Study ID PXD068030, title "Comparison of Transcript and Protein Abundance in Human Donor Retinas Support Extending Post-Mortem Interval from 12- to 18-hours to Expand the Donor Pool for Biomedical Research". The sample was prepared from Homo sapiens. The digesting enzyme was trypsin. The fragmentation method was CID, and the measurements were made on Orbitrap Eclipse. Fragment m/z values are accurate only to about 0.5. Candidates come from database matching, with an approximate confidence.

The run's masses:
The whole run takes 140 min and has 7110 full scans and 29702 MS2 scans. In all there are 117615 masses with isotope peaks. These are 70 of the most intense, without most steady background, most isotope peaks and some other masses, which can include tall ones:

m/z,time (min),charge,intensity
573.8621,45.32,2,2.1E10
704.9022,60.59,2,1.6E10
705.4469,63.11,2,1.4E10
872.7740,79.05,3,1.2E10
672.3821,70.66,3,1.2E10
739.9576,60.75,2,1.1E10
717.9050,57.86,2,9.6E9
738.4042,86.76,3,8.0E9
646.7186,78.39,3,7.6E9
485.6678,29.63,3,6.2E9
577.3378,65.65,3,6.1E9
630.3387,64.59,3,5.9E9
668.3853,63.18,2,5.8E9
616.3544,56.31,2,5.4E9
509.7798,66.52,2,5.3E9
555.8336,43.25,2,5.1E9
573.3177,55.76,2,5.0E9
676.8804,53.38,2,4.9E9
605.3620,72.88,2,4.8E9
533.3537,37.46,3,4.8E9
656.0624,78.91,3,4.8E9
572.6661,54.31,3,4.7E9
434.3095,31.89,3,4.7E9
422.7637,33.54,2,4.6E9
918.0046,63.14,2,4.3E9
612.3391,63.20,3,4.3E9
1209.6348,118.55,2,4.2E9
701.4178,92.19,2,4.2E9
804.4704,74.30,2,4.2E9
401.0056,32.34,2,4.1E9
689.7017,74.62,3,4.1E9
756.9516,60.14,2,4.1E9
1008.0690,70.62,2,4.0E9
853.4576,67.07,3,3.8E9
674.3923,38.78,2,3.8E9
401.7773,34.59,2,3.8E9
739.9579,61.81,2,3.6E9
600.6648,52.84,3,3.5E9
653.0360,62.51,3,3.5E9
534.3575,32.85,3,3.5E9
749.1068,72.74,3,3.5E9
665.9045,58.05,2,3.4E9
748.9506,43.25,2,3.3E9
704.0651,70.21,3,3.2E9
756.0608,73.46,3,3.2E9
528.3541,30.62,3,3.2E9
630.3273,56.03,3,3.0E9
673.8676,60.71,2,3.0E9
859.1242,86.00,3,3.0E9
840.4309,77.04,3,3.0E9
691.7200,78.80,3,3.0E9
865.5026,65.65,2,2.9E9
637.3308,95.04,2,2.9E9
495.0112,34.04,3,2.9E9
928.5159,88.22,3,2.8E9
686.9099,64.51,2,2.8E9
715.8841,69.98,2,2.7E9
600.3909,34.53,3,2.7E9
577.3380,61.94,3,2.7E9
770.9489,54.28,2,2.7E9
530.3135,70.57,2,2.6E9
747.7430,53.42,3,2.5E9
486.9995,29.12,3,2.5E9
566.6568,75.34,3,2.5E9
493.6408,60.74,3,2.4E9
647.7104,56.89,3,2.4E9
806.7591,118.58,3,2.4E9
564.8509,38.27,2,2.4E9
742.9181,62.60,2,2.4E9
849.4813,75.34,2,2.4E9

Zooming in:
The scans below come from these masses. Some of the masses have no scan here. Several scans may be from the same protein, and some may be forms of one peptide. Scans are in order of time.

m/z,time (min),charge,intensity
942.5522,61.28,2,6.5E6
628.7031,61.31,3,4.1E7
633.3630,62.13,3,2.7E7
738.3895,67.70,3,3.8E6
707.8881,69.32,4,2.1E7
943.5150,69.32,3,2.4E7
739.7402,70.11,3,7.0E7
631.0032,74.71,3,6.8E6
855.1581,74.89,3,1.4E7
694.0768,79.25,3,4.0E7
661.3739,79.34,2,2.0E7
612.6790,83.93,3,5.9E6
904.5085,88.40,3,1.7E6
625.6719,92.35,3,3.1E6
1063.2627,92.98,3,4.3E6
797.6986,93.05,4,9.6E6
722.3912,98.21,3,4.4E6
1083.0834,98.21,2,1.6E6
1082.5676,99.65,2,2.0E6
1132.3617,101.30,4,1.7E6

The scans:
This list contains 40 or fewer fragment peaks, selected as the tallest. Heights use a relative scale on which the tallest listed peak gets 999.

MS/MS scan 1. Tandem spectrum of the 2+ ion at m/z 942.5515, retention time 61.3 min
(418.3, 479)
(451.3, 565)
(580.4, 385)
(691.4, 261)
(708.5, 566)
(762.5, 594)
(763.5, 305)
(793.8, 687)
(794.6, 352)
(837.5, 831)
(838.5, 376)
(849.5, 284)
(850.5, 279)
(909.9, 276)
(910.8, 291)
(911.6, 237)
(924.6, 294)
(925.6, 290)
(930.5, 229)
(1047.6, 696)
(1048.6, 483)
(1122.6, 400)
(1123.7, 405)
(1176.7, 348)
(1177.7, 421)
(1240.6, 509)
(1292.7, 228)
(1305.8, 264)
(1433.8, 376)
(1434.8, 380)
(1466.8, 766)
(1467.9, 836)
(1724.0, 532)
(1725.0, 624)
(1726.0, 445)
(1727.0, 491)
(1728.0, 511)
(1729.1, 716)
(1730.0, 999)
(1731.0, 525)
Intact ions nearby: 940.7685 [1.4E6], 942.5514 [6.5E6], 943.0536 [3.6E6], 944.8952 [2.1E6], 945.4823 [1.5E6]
Candidate sequences:
- (tmtpro)-ISSGLSVVEQEK(tmtpro) (near certain)
Peak identities:
(418.3, 479) (b1)
(451.3, 565) (y1)
(580.4, 385) (y2)
(691.4, 261) (y3-NH3)
(708.5, 566) (y3)
(762.5, 594) (b5)
(763.5, 305) (b5 M+1)
(793.8, 687) (none)
(794.6, 352) (none)
(837.5, 831) (y4)
(838.5, 376) (y4 M+1)
(849.5, 284) (b6)
(850.5, 279) (none)
(909.9, 276) (none)
(910.8, 291) (none)
(911.6, 237) (none)
(924.6, 294) (none)
(925.6, 290) (none)
(930.5, 229) (b7-H2O)
(1047.6, 696) (b8)
(1048.6, 483) (b8 M+1)
(1122.6, 400) (y7)
(1123.7, 405) (none)
(1176.7, 348) (b9)
(1177.7, 421) (none)
(1240.6, 509) (none)
(1292.7, 228) (y9)
(1305.8, 264) (none)
(1433.8, 376) (b11)
(1434.8, 380) (b11 M+1)
(1466.8, 766) (y11)
(1467.9, 836) (y11 M+1)
(1724.0, 532) (none)
(1725.0, 624) (none)
(1726.0, 445) (none)
(1727.0, 491) (none)
(1728.0, 511) (none)
(1729.1, 716) (none)
(1730.0, 999) (none)
(1731.0, 525) (none)

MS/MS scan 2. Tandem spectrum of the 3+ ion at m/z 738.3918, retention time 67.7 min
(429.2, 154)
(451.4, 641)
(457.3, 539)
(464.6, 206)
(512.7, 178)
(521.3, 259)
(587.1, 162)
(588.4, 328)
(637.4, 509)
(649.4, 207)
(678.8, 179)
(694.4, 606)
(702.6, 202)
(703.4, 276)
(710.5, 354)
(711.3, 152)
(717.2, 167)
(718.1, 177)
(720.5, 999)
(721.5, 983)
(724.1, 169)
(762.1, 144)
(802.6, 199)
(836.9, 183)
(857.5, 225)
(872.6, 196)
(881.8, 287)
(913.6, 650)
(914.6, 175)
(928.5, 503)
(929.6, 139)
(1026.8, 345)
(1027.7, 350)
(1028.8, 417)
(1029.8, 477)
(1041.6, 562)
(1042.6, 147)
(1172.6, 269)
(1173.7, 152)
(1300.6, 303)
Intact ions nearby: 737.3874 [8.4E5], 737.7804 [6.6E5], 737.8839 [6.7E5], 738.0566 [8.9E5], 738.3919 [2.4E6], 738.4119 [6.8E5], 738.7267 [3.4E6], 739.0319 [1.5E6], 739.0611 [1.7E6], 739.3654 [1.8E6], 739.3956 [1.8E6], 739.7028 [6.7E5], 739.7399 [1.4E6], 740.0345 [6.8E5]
Candidate sequences:
- (tmtpro)-YMEEAIMQPLDHK(tmtpro) (near certain)
Peak identities:
(429.2, 154) (none)
(451.4, 641) (y1)
(457.3, 539) (y5++)
(464.6, 206) (none)
(512.7, 178) (none)
(521.3, 259) (y6++ or b6++)
(587.1, 162) (y7++ or b7++)
(588.4, 328) (y2)
(637.4, 509) (none)
(649.4, 207) (none)
(678.8, 179) (y9++)
(694.4, 606) (none)
(702.6, 202) (none)
(703.4, 276) (y3)
(710.5, 354) (none)
(711.3, 152) (none)
(717.2, 167) (none)
(718.1, 177) (none)
(720.5, 999) (none)
(721.5, 983) (none)
(724.1, 169) (none)
(762.1, 144) (none)
(802.6, 199) (none)
(836.9, 183) (none)
(857.5, 225) (b4)
(872.6, 196) (none)
(881.8, 287) (b12++)
(913.6, 650) (y5)
(914.6, 175) (y5 M+1)
(928.5, 503) (b5)
(929.6, 139) (b5 M+1)
(1026.8, 345) (none)
(1027.7, 350) (none)
(1028.8, 417) (none)
(1029.8, 477) (none)
(1041.6, 562) (b6 or y6)
(1042.6, 147) (none)
(1172.6, 269) (b7 or y7)
(1173.7, 152) (none)
(1300.6, 303) (b8)

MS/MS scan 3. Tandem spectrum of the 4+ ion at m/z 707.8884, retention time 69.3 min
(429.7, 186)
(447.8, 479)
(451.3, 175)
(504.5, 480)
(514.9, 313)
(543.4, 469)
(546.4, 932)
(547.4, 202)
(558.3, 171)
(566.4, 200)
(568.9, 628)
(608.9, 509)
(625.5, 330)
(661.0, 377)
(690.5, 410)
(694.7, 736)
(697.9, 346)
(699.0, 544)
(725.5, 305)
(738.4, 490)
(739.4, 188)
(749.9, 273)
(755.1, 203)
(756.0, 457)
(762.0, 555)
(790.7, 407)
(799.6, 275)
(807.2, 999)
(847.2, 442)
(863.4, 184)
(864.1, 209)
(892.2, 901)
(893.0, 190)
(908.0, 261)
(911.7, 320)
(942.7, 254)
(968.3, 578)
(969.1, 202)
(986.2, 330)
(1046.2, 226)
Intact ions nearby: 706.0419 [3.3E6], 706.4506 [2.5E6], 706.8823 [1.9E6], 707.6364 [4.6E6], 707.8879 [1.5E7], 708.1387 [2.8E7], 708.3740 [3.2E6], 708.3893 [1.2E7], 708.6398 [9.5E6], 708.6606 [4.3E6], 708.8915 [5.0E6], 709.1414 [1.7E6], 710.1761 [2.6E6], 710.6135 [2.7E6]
Candidate sequences:
- (tmtpro)-AAVPSGASTGIYEALELRDGDK(tmtpro) (near certain)
Peak identities:
(429.7, 186) (none)
(447.8, 479) (none)
(451.3, 175) (y1)
(504.5, 480) (y6++)
(514.9, 313) (none)
(543.4, 469) (none)
(546.4, 932) (b3)
(547.4, 202) (b3 M+1)
(558.3, 171) (none)
(566.4, 200) (y2)
(568.9, 628) (none)
(608.9, 509) (b11++)
(625.5, 330) (y8++ or b4-H2O)
(661.0, 377) (none)
(690.5, 410) (b12++)
(694.7, 736) (none)
(697.9, 346) (none)
(699.0, 544) (none)
(725.5, 305) (y10++)
(738.4, 490) (y4)
(739.4, 188) (y4 M+1)
(749.9, 273) (none)
(755.1, 203) (b13++)
(756.0, 457) (none)
(762.0, 555) (y19+++)
(790.7, 407) (b14++)
(799.6, 275) (none)
(807.2, 999) (y11++)
(847.2, 442) (b15++)
(863.4, 184) (y12++)
(864.1, 209) (none)
(892.2, 901) (y13++)
(893.0, 190) (none)
(908.0, 261) (none)
(911.7, 320) (b16++)
(942.7, 254) (y14++)
(968.3, 578) (b17++)
(969.1, 202) (none)
(986.2, 330) (y15++)
(1046.2, 226) (b18++)

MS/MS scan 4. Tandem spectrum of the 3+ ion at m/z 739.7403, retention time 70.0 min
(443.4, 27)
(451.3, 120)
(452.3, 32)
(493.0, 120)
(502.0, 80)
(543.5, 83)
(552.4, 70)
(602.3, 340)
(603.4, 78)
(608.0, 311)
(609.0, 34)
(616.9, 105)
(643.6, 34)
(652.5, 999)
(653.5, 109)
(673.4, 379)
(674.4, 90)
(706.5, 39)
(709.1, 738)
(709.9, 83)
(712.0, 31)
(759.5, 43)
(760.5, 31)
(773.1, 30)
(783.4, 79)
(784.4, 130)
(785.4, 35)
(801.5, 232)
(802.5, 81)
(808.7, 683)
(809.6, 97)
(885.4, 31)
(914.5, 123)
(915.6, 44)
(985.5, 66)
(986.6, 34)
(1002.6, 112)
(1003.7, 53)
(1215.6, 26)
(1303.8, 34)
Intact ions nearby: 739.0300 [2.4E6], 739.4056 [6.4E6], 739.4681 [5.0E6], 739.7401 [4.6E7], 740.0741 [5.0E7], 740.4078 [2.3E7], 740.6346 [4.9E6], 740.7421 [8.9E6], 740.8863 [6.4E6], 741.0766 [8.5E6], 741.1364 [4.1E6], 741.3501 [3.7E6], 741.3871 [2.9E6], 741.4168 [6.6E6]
Candidate sequences:
- (tmtpro)-VNQIGSVTEAIQAC(triox)K(tmtpro) (very likely)
Peak identities:
(443.4, 27) (none)
(451.3, 120) (y1)
(452.3, 32) (y1 M+1)
(493.0, 120) (b7-H2O++)
(502.0, 80) (b7++)
(543.5, 83) (b8-H2O++)
(552.4, 70) (b8++)
(602.3, 340) (y2)
(603.4, 78) (y2 M+1)
(608.0, 311) (b9-H2O++ or y8++)
(609.0, 34) (none)
(616.9, 105) (b9++)
(643.6, 34) (b10-H2O++)
(652.5, 999) (b10++)
(653.5, 109) (none)
(673.4, 379) (y3)
(674.4, 90) (y3 M+1)
(706.5, 39) (none)
(709.1, 738) (b11++)
(709.9, 83) (none)
(712.0, 31) (none)
(759.5, 43) (b4)
(760.5, 31) (none)
(773.1, 30) (b12++)
(783.4, 79) (y4-H2O)
(784.4, 130) (y4-NH3)
(785.4, 35) (y4-NH3 M+1)
(801.5, 232) (y4)
(802.5, 81) (y4 M+1)
(808.7, 683) (b13++)
(809.6, 97) (none)
(885.4, 31) (b6-H2O)
(914.5, 123) (y5)
(915.6, 44) (y5 M+1)
(985.5, 66) (y6)
(986.6, 34) (y6 M+1)
(1002.6, 112) (b7)
(1003.7, 53) (b7 M+1)
(1215.6, 26) (y8)
(1303.8, 34) (b10)

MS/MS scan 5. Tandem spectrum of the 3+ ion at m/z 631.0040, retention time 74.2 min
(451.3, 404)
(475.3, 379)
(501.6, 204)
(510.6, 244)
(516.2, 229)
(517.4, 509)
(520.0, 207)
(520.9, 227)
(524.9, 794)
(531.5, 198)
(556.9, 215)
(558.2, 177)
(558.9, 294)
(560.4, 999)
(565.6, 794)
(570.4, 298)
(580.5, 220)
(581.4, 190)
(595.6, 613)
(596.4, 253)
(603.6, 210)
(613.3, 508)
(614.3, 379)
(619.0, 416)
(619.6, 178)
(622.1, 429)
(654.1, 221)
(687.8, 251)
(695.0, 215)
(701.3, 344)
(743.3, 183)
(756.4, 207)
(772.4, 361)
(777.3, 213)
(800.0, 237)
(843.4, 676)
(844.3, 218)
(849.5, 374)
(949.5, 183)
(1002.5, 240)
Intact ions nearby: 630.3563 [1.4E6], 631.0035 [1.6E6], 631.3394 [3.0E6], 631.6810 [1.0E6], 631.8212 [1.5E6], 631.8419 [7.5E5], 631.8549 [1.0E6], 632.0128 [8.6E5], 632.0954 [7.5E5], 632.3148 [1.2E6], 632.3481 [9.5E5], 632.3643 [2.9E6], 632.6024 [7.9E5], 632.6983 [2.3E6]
Candidate sequences:
- (tmtpro)-IVIGM(ox)DVAASEFYR (near certain)
Peak identities:
(451.3, 404) (none)
(475.3, 379) (none)
(501.6, 204) (none)
(510.6, 244) (none)
(516.2, 229) (none)
(517.4, 509) (b2)
(520.0, 207) (none)
(520.9, 227) (none)
(524.9, 794) (b7++)
(531.5, 198) (none)
(556.9, 215) (none)
(558.2, 177) (none)
(558.9, 294) (none)
(560.4, 999) (b8++)
(565.6, 794) (none)
(570.4, 298) (none)
(580.5, 220) (none)
(581.4, 190) (none)
(595.6, 613) (none)
(596.4, 253) (none)
(603.6, 210) (none)
(613.3, 508) (none)
(614.3, 379) (y4)
(619.0, 416) (none)
(619.6, 178) (none)
(622.1, 429) (none)
(654.1, 221) (none)
(687.8, 251) (y12++)
(695.0, 215) (b11-H2O++)
(701.3, 344) (y5)
(743.3, 183) (none)
(756.4, 207) (none)
(772.4, 361) (y6)
(777.3, 213) (none)
(800.0, 237) (none)
(843.4, 676) (y7)
(844.3, 218) (y7 M+1)
(849.5, 374) (none)
(949.5, 183) (b6)
(1002.5, 240) (none)

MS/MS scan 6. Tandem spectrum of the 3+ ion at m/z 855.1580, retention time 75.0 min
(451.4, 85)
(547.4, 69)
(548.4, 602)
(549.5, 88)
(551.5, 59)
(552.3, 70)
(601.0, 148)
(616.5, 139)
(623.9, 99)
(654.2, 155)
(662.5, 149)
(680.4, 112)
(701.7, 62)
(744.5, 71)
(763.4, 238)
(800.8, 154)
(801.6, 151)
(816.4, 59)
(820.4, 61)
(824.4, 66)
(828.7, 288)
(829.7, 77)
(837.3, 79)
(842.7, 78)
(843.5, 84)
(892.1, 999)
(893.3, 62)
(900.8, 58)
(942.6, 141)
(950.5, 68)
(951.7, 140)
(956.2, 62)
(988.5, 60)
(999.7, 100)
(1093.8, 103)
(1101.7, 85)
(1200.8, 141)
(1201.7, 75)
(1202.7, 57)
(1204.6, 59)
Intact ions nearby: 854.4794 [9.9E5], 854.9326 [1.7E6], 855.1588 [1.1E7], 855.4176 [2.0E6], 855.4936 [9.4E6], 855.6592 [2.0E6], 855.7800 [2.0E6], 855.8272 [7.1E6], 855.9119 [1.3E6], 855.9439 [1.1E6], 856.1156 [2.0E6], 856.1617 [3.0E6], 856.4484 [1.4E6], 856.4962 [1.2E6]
Candidate sequences:
- (tmtpro)-TANVGIQIVGDDLTVTNPK(tmtpro) (very likely)
Peak identities:
(451.4, 85) (y1)
(547.4, 69) (none)
(548.4, 602) (y2)
(549.5, 88) (y2 M+1)
(551.5, 59) (none)
(552.3, 70) (none)
(601.0, 148) (b9++)
(616.5, 139) (none)
(623.9, 99) (none)
(654.2, 155) (y9++)
(662.5, 149) (y3)
(680.4, 112) (none)
(701.7, 62) (none)
(744.5, 71) (b12++)
(763.4, 238) (y4)
(800.8, 154) (b13++)
(801.6, 151) (none)
(816.4, 59) (none)
(820.4, 61) (none)
(824.4, 66) (none)
(828.7, 288) (none)
(829.7, 77) (none)
(837.3, 79) (none)
(842.7, 78) (none)
(843.5, 84) (b6-NH3 or y13-H2O++)
(892.1, 999) (b15-H2O++)
(893.3, 62) (none)
(900.8, 58) (none)
(942.6, 141) (b16-H2O++)
(950.5, 68) (none)
(951.7, 140) (b16++)
(956.2, 62) (none)
(988.5, 60) (b7)
(999.7, 100) (b17-H2O++)
(1093.8, 103) (none)
(1101.7, 85) (b8)
(1200.8, 141) (b9)
(1201.7, 75) (b9 M+1)
(1202.7, 57) (none)
(1204.6, 59) (none)

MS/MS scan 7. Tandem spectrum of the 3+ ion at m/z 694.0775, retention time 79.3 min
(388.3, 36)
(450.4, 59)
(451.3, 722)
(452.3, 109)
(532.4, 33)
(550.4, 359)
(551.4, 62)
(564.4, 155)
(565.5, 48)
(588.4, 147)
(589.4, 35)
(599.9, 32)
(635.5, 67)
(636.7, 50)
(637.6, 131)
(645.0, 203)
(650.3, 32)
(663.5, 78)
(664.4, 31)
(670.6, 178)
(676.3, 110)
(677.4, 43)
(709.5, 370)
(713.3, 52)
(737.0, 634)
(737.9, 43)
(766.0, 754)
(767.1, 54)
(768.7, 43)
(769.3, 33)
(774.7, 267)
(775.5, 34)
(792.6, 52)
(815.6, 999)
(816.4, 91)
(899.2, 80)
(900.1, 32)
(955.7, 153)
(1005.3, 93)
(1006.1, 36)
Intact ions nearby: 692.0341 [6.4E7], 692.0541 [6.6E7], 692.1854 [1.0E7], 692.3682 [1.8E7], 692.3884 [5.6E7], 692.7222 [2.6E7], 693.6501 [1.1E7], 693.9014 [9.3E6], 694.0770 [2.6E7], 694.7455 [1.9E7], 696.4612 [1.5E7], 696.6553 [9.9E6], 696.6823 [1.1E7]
Candidate sequences:
- (tmtpro)-NILENSEALELVK(tmtpro) (near certain)
Peak identities:
(388.3, 36) (none)
(450.4, 59) (none)
(451.3, 722) (y1)
(452.3, 109) (y1 M+1)
(532.4, 33) (none)
(550.4, 359) (y2)
(551.4, 62) (y2 M+1)
(564.4, 155) (none)
(565.5, 48) (none)
(588.4, 147) (none)
(589.4, 35) (none)
(599.9, 32) (none)
(635.5, 67) (none)
(636.7, 50) (none)
(637.6, 131) (none)
(645.0, 203) (b9++ or y9-H2O++)
(650.3, 32) (none)
(663.5, 78) (y3)
(664.4, 31) (y3 M+1)
(670.6, 178) (none)
(676.3, 110) (none)
(677.4, 43) (none)
(709.5, 370) (b10++)
(713.3, 52) (none)
(737.0, 634) (none)
(737.9, 43) (none)
(766.0, 754) (b11++)
(767.1, 54) (none)
(768.7, 43) (none)
(769.3, 33) (none)
(774.7, 267) (none)
(775.5, 34) (none)
(792.6, 52) (y4)
(815.6, 999) (b12++)
(816.4, 91) (none)
(899.2, 80) (none)
(900.1, 32) (none)
(955.7, 153) (none)
(1005.3, 93) (none)
(1006.1, 36) (none)

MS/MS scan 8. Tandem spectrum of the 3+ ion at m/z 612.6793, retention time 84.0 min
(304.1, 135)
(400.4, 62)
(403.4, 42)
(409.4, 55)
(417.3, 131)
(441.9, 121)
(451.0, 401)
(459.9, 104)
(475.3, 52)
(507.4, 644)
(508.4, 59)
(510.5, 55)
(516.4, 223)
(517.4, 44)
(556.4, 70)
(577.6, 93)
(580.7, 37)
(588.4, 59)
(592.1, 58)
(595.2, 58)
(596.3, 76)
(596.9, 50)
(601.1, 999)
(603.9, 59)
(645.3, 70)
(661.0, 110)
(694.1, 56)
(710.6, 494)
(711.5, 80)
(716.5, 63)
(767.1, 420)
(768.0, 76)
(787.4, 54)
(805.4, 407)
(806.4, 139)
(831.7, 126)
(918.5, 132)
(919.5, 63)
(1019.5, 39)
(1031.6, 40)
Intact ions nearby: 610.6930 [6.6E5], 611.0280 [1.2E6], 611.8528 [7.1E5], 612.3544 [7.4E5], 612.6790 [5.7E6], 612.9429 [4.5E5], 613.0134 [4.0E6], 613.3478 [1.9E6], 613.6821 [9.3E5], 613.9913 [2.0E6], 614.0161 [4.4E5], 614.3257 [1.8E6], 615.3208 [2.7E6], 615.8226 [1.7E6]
Candidate sequences:
- (tmtpro)-VALQTTIC(cam)EVLER (near certain)
Peak identities:
(304.1, 135) (y2)
(400.4, 62) (none)
(403.4, 42) (y6++)
(409.4, 55) (none)
(417.3, 131) (y3)
(441.9, 121) (none)
(451.0, 401) (b6-H2O++ or y7-H2O++)
(459.9, 104) (y7++ or b6++)
(475.3, 52) (b2)
(507.4, 644) (b7-H2O++)
(508.4, 59) (none)
(510.5, 55) (y8++)
(516.4, 223) (y4 or b7++)
(517.4, 44) (none)
(556.4, 70) (none)
(577.6, 93) (none)
(580.7, 37) (none)
(588.4, 59) (b3)
(592.1, 58) (none)
(595.2, 58) (none)
(596.3, 76) (b8++)
(596.9, 50) (none)
(601.1, 999) (none)
(603.9, 59) (none)
(645.3, 70) (y5)
(661.0, 110) (b9++)
(694.1, 56) (none)
(710.6, 494) (b10++)
(711.5, 80) (none)
(716.5, 63) (b4)
(767.1, 420) (b11++)
(768.0, 76) (none)
(787.4, 54) (y6-H2O)
(805.4, 407) (y6)
(806.4, 139) (y6 M+1)
(831.7, 126) (b12++)
(918.5, 132) (y7)
(919.5, 63) (y7 M+1)
(1019.5, 39) (y8)
(1031.6, 40) (b7)

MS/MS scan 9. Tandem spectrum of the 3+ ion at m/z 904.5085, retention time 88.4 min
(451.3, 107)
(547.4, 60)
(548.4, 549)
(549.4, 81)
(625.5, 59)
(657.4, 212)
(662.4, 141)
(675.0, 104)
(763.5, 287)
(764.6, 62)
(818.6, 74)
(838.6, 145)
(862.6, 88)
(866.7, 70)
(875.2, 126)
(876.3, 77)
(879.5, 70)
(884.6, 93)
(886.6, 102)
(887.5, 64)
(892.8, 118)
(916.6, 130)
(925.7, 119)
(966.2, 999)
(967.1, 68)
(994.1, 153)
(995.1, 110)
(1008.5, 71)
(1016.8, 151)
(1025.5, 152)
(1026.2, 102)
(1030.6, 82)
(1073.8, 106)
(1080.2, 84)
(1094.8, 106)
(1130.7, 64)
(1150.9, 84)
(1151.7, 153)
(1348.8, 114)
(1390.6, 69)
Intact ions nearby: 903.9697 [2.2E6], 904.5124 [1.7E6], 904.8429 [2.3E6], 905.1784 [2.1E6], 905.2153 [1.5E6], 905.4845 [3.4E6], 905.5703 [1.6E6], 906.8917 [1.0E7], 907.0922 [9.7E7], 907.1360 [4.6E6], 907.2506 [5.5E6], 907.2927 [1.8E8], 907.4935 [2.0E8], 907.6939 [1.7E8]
Relative to scan 6, the neutral mass is about 148.05 Da heavier. Recurring here: that scan's y1, y2, y3 and y4. Shifted by that mass, divided by the ion's charge: scan 6's b9 to 1348.8 (b10 here), b9++ to 675.0 (b10++ here), b12++ to 818.6 (b13++ here), b13++ to 875.2 (b14++ here), b16++ to 1025.5 (b17++ here).
Candidate sequences:
- (tmtpro)-FTAN(deam)VGIQIVGDDLTVTNPK(tmtpro) (very likely)
Peak identities:
(451.3, 107) (y1)
(547.4, 60) (none)
(548.4, 549) (y2)
(549.4, 81) (y2 M+1)
(625.5, 59) (b9++)
(657.4, 212) (none)
(662.4, 141) (y3)
(675.0, 104) (b10++)
(763.5, 287) (y4)
(764.6, 62) (y4 M+1)
(818.6, 74) (b13++)
(838.6, 145) (none)
(862.6, 88) (y5)
(866.7, 70) (none)
(875.2, 126) (b14++)
(876.3, 77) (none)
(879.5, 70) (none)
(884.6, 93) (none)
(886.6, 102) (none)
(887.5, 64) (none)
(892.8, 118) (none)
(916.6, 130) (b15-H2O++)
(925.7, 119) (b15++)
(966.2, 999) (b16-H2O++)
(967.1, 68) (none)
(994.1, 153) (none)
(995.1, 110) (none)
(1008.5, 71) (b7)
(1016.8, 151) (b17-H2O++)
(1025.5, 152) (b17++)
(1026.2, 102) (none)
(1030.6, 82) (none)
(1073.8, 106) (b18-H2O++)
(1080.2, 84) (y18++)
(1094.8, 106) (none)
(1130.7, 64) (y19++)
(1150.9, 84) (none)
(1151.7, 153) (none)
(1348.8, 114) (b10)
(1390.6, 69) (none)

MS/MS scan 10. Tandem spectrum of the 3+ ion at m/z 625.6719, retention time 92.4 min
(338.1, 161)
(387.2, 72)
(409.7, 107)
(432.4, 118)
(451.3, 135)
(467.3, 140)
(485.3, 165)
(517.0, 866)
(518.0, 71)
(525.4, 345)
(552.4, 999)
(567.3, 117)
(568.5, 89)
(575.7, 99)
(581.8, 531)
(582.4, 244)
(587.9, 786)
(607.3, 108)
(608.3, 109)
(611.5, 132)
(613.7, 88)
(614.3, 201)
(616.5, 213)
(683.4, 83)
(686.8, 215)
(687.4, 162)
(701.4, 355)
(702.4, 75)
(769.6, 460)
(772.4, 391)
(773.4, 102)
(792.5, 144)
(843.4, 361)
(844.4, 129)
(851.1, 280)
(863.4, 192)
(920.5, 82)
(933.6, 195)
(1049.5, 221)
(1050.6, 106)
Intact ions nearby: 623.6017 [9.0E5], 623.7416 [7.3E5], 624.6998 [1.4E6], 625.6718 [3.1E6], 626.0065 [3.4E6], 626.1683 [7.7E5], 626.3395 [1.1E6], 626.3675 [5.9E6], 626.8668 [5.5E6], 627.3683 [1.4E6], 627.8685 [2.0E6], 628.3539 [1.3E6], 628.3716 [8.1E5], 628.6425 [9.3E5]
Relative to scan 5, the neutral mass is about 16.00 Da lighter. Recurring here: that scan's y4, y5, y6 and y7. Shifted by that mass, divided by the ion's charge: that scan's b6 to 933.6, b7++ to 517.0, b8++ to 552.4.
Candidate sequences:
- (tmtpro)-IVIGMDVAASEFYR (near certain)
Peak identities:
(338.1, 161) (y2)
(387.2, 72) (none)
(409.7, 107) (none)
(432.4, 118) (none)
(451.3, 135) (none)
(467.3, 140) (y3-H2O or b6++)
(485.3, 165) (y3)
(517.0, 866) (b7++)
(518.0, 71) (none)
(525.4, 345) (none)
(552.4, 999) (b8++)
(567.3, 117) (none)
(568.5, 89) (none)
(575.7, 99) (none)
(581.8, 531) (none)
(582.4, 244) (none)
(587.9, 786) (b9++)
(607.3, 108) (none)
(608.3, 109) (none)
(611.5, 132) (none)
(613.7, 88) (none)
(614.3, 201) (y4)
(616.5, 213) (none)
(683.4, 83) (y5-H2O)
(686.8, 215) (none)
(687.4, 162) (b4)
(701.4, 355) (y5)
(702.4, 75) (y5 M+1)
(769.6, 460) (b12++)
(772.4, 391) (y6)
(773.4, 102) (y6 M+1)
(792.5, 144) (none)
(843.4, 361) (y7)
(844.4, 129) (y7 M+1)
(851.1, 280) (b13++)
(863.4, 192) (none)
(920.5, 82) (none)
(933.6, 195) (b6)
(1049.5, 221) (none)
(1050.6, 106) (none)

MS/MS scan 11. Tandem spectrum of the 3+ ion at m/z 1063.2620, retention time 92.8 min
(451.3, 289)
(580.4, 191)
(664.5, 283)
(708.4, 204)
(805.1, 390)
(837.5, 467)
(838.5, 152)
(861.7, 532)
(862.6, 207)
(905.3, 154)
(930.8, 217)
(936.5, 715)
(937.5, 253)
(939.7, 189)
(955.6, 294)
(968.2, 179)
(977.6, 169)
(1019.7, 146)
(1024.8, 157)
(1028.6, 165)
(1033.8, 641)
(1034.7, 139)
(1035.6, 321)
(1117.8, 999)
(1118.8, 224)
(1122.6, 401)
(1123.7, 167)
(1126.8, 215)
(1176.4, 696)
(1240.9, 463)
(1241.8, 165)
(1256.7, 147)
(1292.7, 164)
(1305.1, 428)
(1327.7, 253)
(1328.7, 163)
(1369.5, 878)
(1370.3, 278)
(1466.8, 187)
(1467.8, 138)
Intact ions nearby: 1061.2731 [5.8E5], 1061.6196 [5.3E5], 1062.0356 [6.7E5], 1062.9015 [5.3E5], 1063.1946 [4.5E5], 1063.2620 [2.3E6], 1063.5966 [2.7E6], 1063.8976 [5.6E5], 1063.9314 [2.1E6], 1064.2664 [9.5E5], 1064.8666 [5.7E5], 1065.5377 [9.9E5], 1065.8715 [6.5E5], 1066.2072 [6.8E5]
Relative to scan 1, the neutral mass is about 1303.68 Da heavier. Shared peaks include scan 1's y1, y2, y3, y4, y7, y9 and y11.
Candidate sequences:
- (tmtpro)-AVDHIN(deam)STIAPALISSGLSVVEQEK(tmtpro) (very likely)
Peak identities:
(451.3, 289) (y1)
(580.4, 191) (y2)
(664.5, 283) (b10++)
(708.4, 204) (y3)
(805.1, 390) (b13++)
(837.5, 467) (y4)
(838.5, 152) (y4 M+1)
(861.7, 532) (b14++)
(862.6, 207) (none)
(905.3, 154) (b15++ or y23+++)
(930.8, 217) (none)
(936.5, 715) (y5)
(937.5, 253) (none)
(939.7, 189) (b16-H2O++)
(955.6, 294) (b6)
(968.2, 179) (b17-H2O++)
(977.6, 169) (none)
(1019.7, 146) (none)
(1024.8, 157) (b18-H2O++)
(1028.6, 165) (none)
(1033.8, 641) (b18++)
(1034.7, 139) (none)
(1035.6, 321) (y6)
(1117.8, 999) (none)
(1118.8, 224) (none)
(1122.6, 401) (y7)
(1123.7, 167) (y7 M+1)
(1126.8, 215) (b20++)
(1176.4, 696) (b21++)
(1240.9, 463) (b22++)
(1241.8, 165) (none)
(1256.7, 147) (b9)
(1292.7, 164) (y9)
(1305.1, 428) (b23++)
(1327.7, 253) (b10)
(1328.7, 163) (b10 M+1)
(1369.5, 878) (b24++)
(1370.3, 278) (none)
(1466.8, 187) (y11)
(1467.8, 138) (y11 M+1)

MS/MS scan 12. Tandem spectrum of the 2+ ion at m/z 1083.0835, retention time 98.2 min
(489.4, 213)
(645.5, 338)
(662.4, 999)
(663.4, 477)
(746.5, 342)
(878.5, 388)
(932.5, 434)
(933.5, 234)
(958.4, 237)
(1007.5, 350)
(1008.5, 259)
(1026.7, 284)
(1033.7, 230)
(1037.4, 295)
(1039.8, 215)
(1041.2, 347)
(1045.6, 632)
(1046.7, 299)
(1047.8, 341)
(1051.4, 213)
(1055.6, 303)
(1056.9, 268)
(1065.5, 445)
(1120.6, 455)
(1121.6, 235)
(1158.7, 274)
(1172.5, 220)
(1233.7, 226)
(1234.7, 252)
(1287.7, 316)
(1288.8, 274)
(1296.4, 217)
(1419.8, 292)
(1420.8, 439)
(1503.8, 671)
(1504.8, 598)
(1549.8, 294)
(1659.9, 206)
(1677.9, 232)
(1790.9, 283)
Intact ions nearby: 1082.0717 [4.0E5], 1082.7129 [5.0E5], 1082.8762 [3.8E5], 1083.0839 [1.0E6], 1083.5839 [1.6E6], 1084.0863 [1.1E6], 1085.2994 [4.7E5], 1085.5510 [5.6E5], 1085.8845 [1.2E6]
Candidate sequences:
- (tmtpro)-ALQEWILETDGVSLMR (near certain)
Peak identities:
(489.4, 213) (b2)
(645.5, 338) (none)
(662.4, 999) (y6)
(663.4, 477) (y6 M+1)
(746.5, 342) (b4)
(878.5, 388) (y8)
(932.5, 434) (b5)
(933.5, 234) (b5 M+1)
(958.4, 237) (none)
(1007.5, 350) (y9)
(1008.5, 259) (y9 M+1)
(1026.7, 284) (none)
(1033.7, 230) (none)
(1037.4, 295) (none)
(1039.8, 215) (none)
(1041.2, 347) (none)
(1045.6, 632) (b6)
(1046.7, 299) (b6 M+1)
(1047.8, 341) (none)
(1051.4, 213) (none)
(1055.6, 303) (none)
(1056.9, 268) (none)
(1065.5, 445) (none)
(1120.6, 455) (y10)
(1121.6, 235) (y10 M+1)
(1158.7, 274) (b7)
(1172.5, 220) (none)
(1233.7, 226) (y11)
(1234.7, 252) (none)
(1287.7, 316) (b8)
(1288.8, 274) (b8 M+1)
(1296.4, 217) (none)
(1419.8, 292) (y12)
(1420.8, 439) (none)
(1503.8, 671) (b10)
(1504.8, 598) (b10 M+1)
(1549.8, 294) (none)
(1659.9, 206) (b12)
(1677.9, 232) (none)
(1790.9, 283) (none)

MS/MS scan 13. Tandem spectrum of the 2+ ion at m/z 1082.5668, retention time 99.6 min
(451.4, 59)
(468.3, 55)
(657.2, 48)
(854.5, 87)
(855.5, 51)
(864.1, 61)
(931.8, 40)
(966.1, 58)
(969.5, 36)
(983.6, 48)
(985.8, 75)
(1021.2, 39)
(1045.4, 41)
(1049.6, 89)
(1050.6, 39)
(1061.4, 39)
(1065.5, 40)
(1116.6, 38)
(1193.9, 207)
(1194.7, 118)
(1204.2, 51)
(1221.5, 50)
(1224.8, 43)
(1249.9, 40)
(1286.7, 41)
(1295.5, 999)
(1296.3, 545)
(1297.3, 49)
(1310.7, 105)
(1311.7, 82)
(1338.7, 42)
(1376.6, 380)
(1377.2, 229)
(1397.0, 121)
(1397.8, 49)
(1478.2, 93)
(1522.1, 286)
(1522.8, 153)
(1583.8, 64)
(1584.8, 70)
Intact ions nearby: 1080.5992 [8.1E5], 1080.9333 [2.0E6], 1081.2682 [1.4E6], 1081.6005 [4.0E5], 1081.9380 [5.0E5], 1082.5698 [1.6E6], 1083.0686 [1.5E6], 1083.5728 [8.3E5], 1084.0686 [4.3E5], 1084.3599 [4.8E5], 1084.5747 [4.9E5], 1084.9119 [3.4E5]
Candidate sequences:
- (tmtpro)-YITGDQ(deam)LGALYQDFVR (likely)
Peak identities:
(451.4, 59) (none)
(468.3, 55) (b1)
(657.2, 48) (none)
(854.5, 87) (b5)
(855.5, 51) (b5 M+1)
(864.1, 61) (none)
(931.8, 40) (none)
(966.1, 58) (none)
(969.5, 36) (none)
(983.6, 48) (b6)
(985.8, 75) (none)
(1021.2, 39) (none)
(1045.4, 41) (none)
(1049.6, 89) (none)
(1050.6, 39) (none)
(1061.4, 39) (none)
(1065.5, 40) (none)
(1116.6, 38) (none)
(1193.9, 207) (none)
(1194.7, 118) (none)
(1204.2, 51) (none)
(1221.5, 50) (none)
(1224.8, 43) (b9)
(1249.9, 40) (none)
(1286.7, 41) (none)
(1295.5, 999) (none)
(1296.3, 545) (none)
(1297.3, 49) (none)
(1310.7, 105) (y11)
(1311.7, 82) (y11 M+1)
(1338.7, 42) (none)
(1376.6, 380) (none)
(1377.2, 229) (none)
(1397.0, 121) (none)
(1397.8, 49) (none)
(1478.2, 93) (none)
(1522.1, 286) (none)
(1522.8, 153) (none)
(1583.8, 64) (y14)
(1584.8, 70) (y14 M+1)

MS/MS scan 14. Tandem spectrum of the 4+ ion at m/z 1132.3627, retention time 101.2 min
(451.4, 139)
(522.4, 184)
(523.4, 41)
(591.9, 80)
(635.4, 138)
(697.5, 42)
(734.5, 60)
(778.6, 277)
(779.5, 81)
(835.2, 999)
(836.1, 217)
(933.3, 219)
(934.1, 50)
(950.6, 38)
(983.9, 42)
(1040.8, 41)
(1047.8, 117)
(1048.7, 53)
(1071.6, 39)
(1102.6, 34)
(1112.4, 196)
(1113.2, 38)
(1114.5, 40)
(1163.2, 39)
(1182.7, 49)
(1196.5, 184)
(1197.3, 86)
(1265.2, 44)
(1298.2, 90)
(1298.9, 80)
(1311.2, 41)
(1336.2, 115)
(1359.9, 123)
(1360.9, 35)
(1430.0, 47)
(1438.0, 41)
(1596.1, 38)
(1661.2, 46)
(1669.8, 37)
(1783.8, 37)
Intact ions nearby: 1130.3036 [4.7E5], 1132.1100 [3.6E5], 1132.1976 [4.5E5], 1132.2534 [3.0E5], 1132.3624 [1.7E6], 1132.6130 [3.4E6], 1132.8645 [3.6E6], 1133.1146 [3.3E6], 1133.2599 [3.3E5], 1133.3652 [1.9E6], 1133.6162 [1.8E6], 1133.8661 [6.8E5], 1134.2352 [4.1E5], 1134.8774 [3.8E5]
Candidate sequences:
- (tmtpro)-LTLLHNGEPLYIPVTQEPAPMTEDLLEEQSEVLAK(tmtpro) (very likely)
Peak identities:
(451.4, 139) (y1)
(522.4, 184) (y2)
(523.4, 41) (y2 M+1)
(591.9, 80) (b8++)
(635.4, 138) (y3)
(697.5, 42) (none)
(734.5, 60) (y4)
(778.6, 277) (b11++)
(779.5, 81) (none)
(835.2, 999) (b12++)
(836.1, 217) (none)
(933.3, 219) (b14++)
(934.1, 50) (none)
(950.6, 38) (y6)
(983.9, 42) (b15++)
(1040.8, 41) (none)
(1047.8, 117) (b16++)
(1048.7, 53) (none)
(1071.6, 39) (none)
(1102.6, 34) (none)
(1112.4, 196) (b17++)
(1113.2, 38) (none)
(1114.5, 40) (none)
(1163.2, 39) (none)
(1182.7, 49) (b8)
(1196.5, 184) (b19++)
(1197.3, 86) (none)
(1265.2, 44) (none)
(1298.2, 90) (none)
(1298.9, 80) (none)
(1311.2, 41) (none)
(1336.2, 115) (none)
(1359.9, 123) (none)
(1360.9, 35) (none)
(1430.0, 47) (y23++)
(1438.0, 41) (none)
(1596.1, 38) (b26++)
(1661.2, 46) (none)
(1669.8, 37) (none)
(1783.8, 37) (none)

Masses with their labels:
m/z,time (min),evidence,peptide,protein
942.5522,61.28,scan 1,(tmtpro)-ISSGLSVVEQEK(tmtpro),ENO2
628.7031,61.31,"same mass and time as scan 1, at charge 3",(tmtpro)-ISSGLSVVEQEK(tmtpro),ENO2
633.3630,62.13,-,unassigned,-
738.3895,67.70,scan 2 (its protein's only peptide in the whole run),(tmtpro)-YMEEAIMQPLDHK(tmtpro),PTS (rests on one peptide)
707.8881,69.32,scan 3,(tmtpro)-AAVPSGASTGIYEALELRDGDK(tmtpro),ENO2 (or a close relative)
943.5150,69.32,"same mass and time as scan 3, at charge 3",(tmtpro)-AAVPSGASTGIYEALELRDGDK(tmtpro),ENO2 (or a close relative)
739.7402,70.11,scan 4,(tmtpro)-VNQIGSVTEAIQAC(triox)K(tmtpro),ENO2
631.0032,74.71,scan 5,(tmtpro)-IVIGM(ox)DVAASEFYR,ENO2
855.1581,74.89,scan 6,(tmtpro)-TANVGIQIVGDDLTVTNPK(tmtpro),ENO2
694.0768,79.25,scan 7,(tmtpro)-NILENSEALELVK(tmtpro),ENO2
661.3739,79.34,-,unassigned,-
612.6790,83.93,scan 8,(tmtpro)-VALQTTIC(cam)EVLER,PRUNE1
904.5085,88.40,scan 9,(tmtpro)-FTAN(deam)VGIQIVGDDLTVTNPK(tmtpro),ENO2
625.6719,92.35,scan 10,(tmtpro)-IVIGMDVAASEFYR,ENO2
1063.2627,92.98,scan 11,(tmtpro)-AVDHIN(deam)STIAPALISSGLSVVEQEK(tmtpro),ENO2
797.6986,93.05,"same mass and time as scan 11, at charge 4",(tmtpro)-AVDHIN(deam)STIAPALISSGLSVVEQEK(tmtpro),ENO2
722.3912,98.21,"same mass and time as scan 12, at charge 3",(tmtpro)-ALQEWILETDGVSLMR,POLR2A
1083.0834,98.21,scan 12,(tmtpro)-ALQEWILETDGVSLMR,POLR2A
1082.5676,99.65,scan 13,(tmtpro)-YITGDQ(deam)LGALYQDFVR (uncertain),"ENO2, if the peptide is right"
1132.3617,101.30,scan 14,(tmtpro)-LTLLHNGEPLYIPVTQEPAPMTEDLLEEQSEVLAK(tmtpro),RAB3GAP1

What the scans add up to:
- Scans 1, 3, 4, 5, 6, 7, 9, 10 and 11: 8 peptides of Gamma-enolase (ENO2, P09104). These scans cover residues 33-54, 65-89, 216-228, 240-253, 307-326 and 344-358 of its 434 residues. 1 of the peptides could also come from a close relative. Scan 13 may belong here too.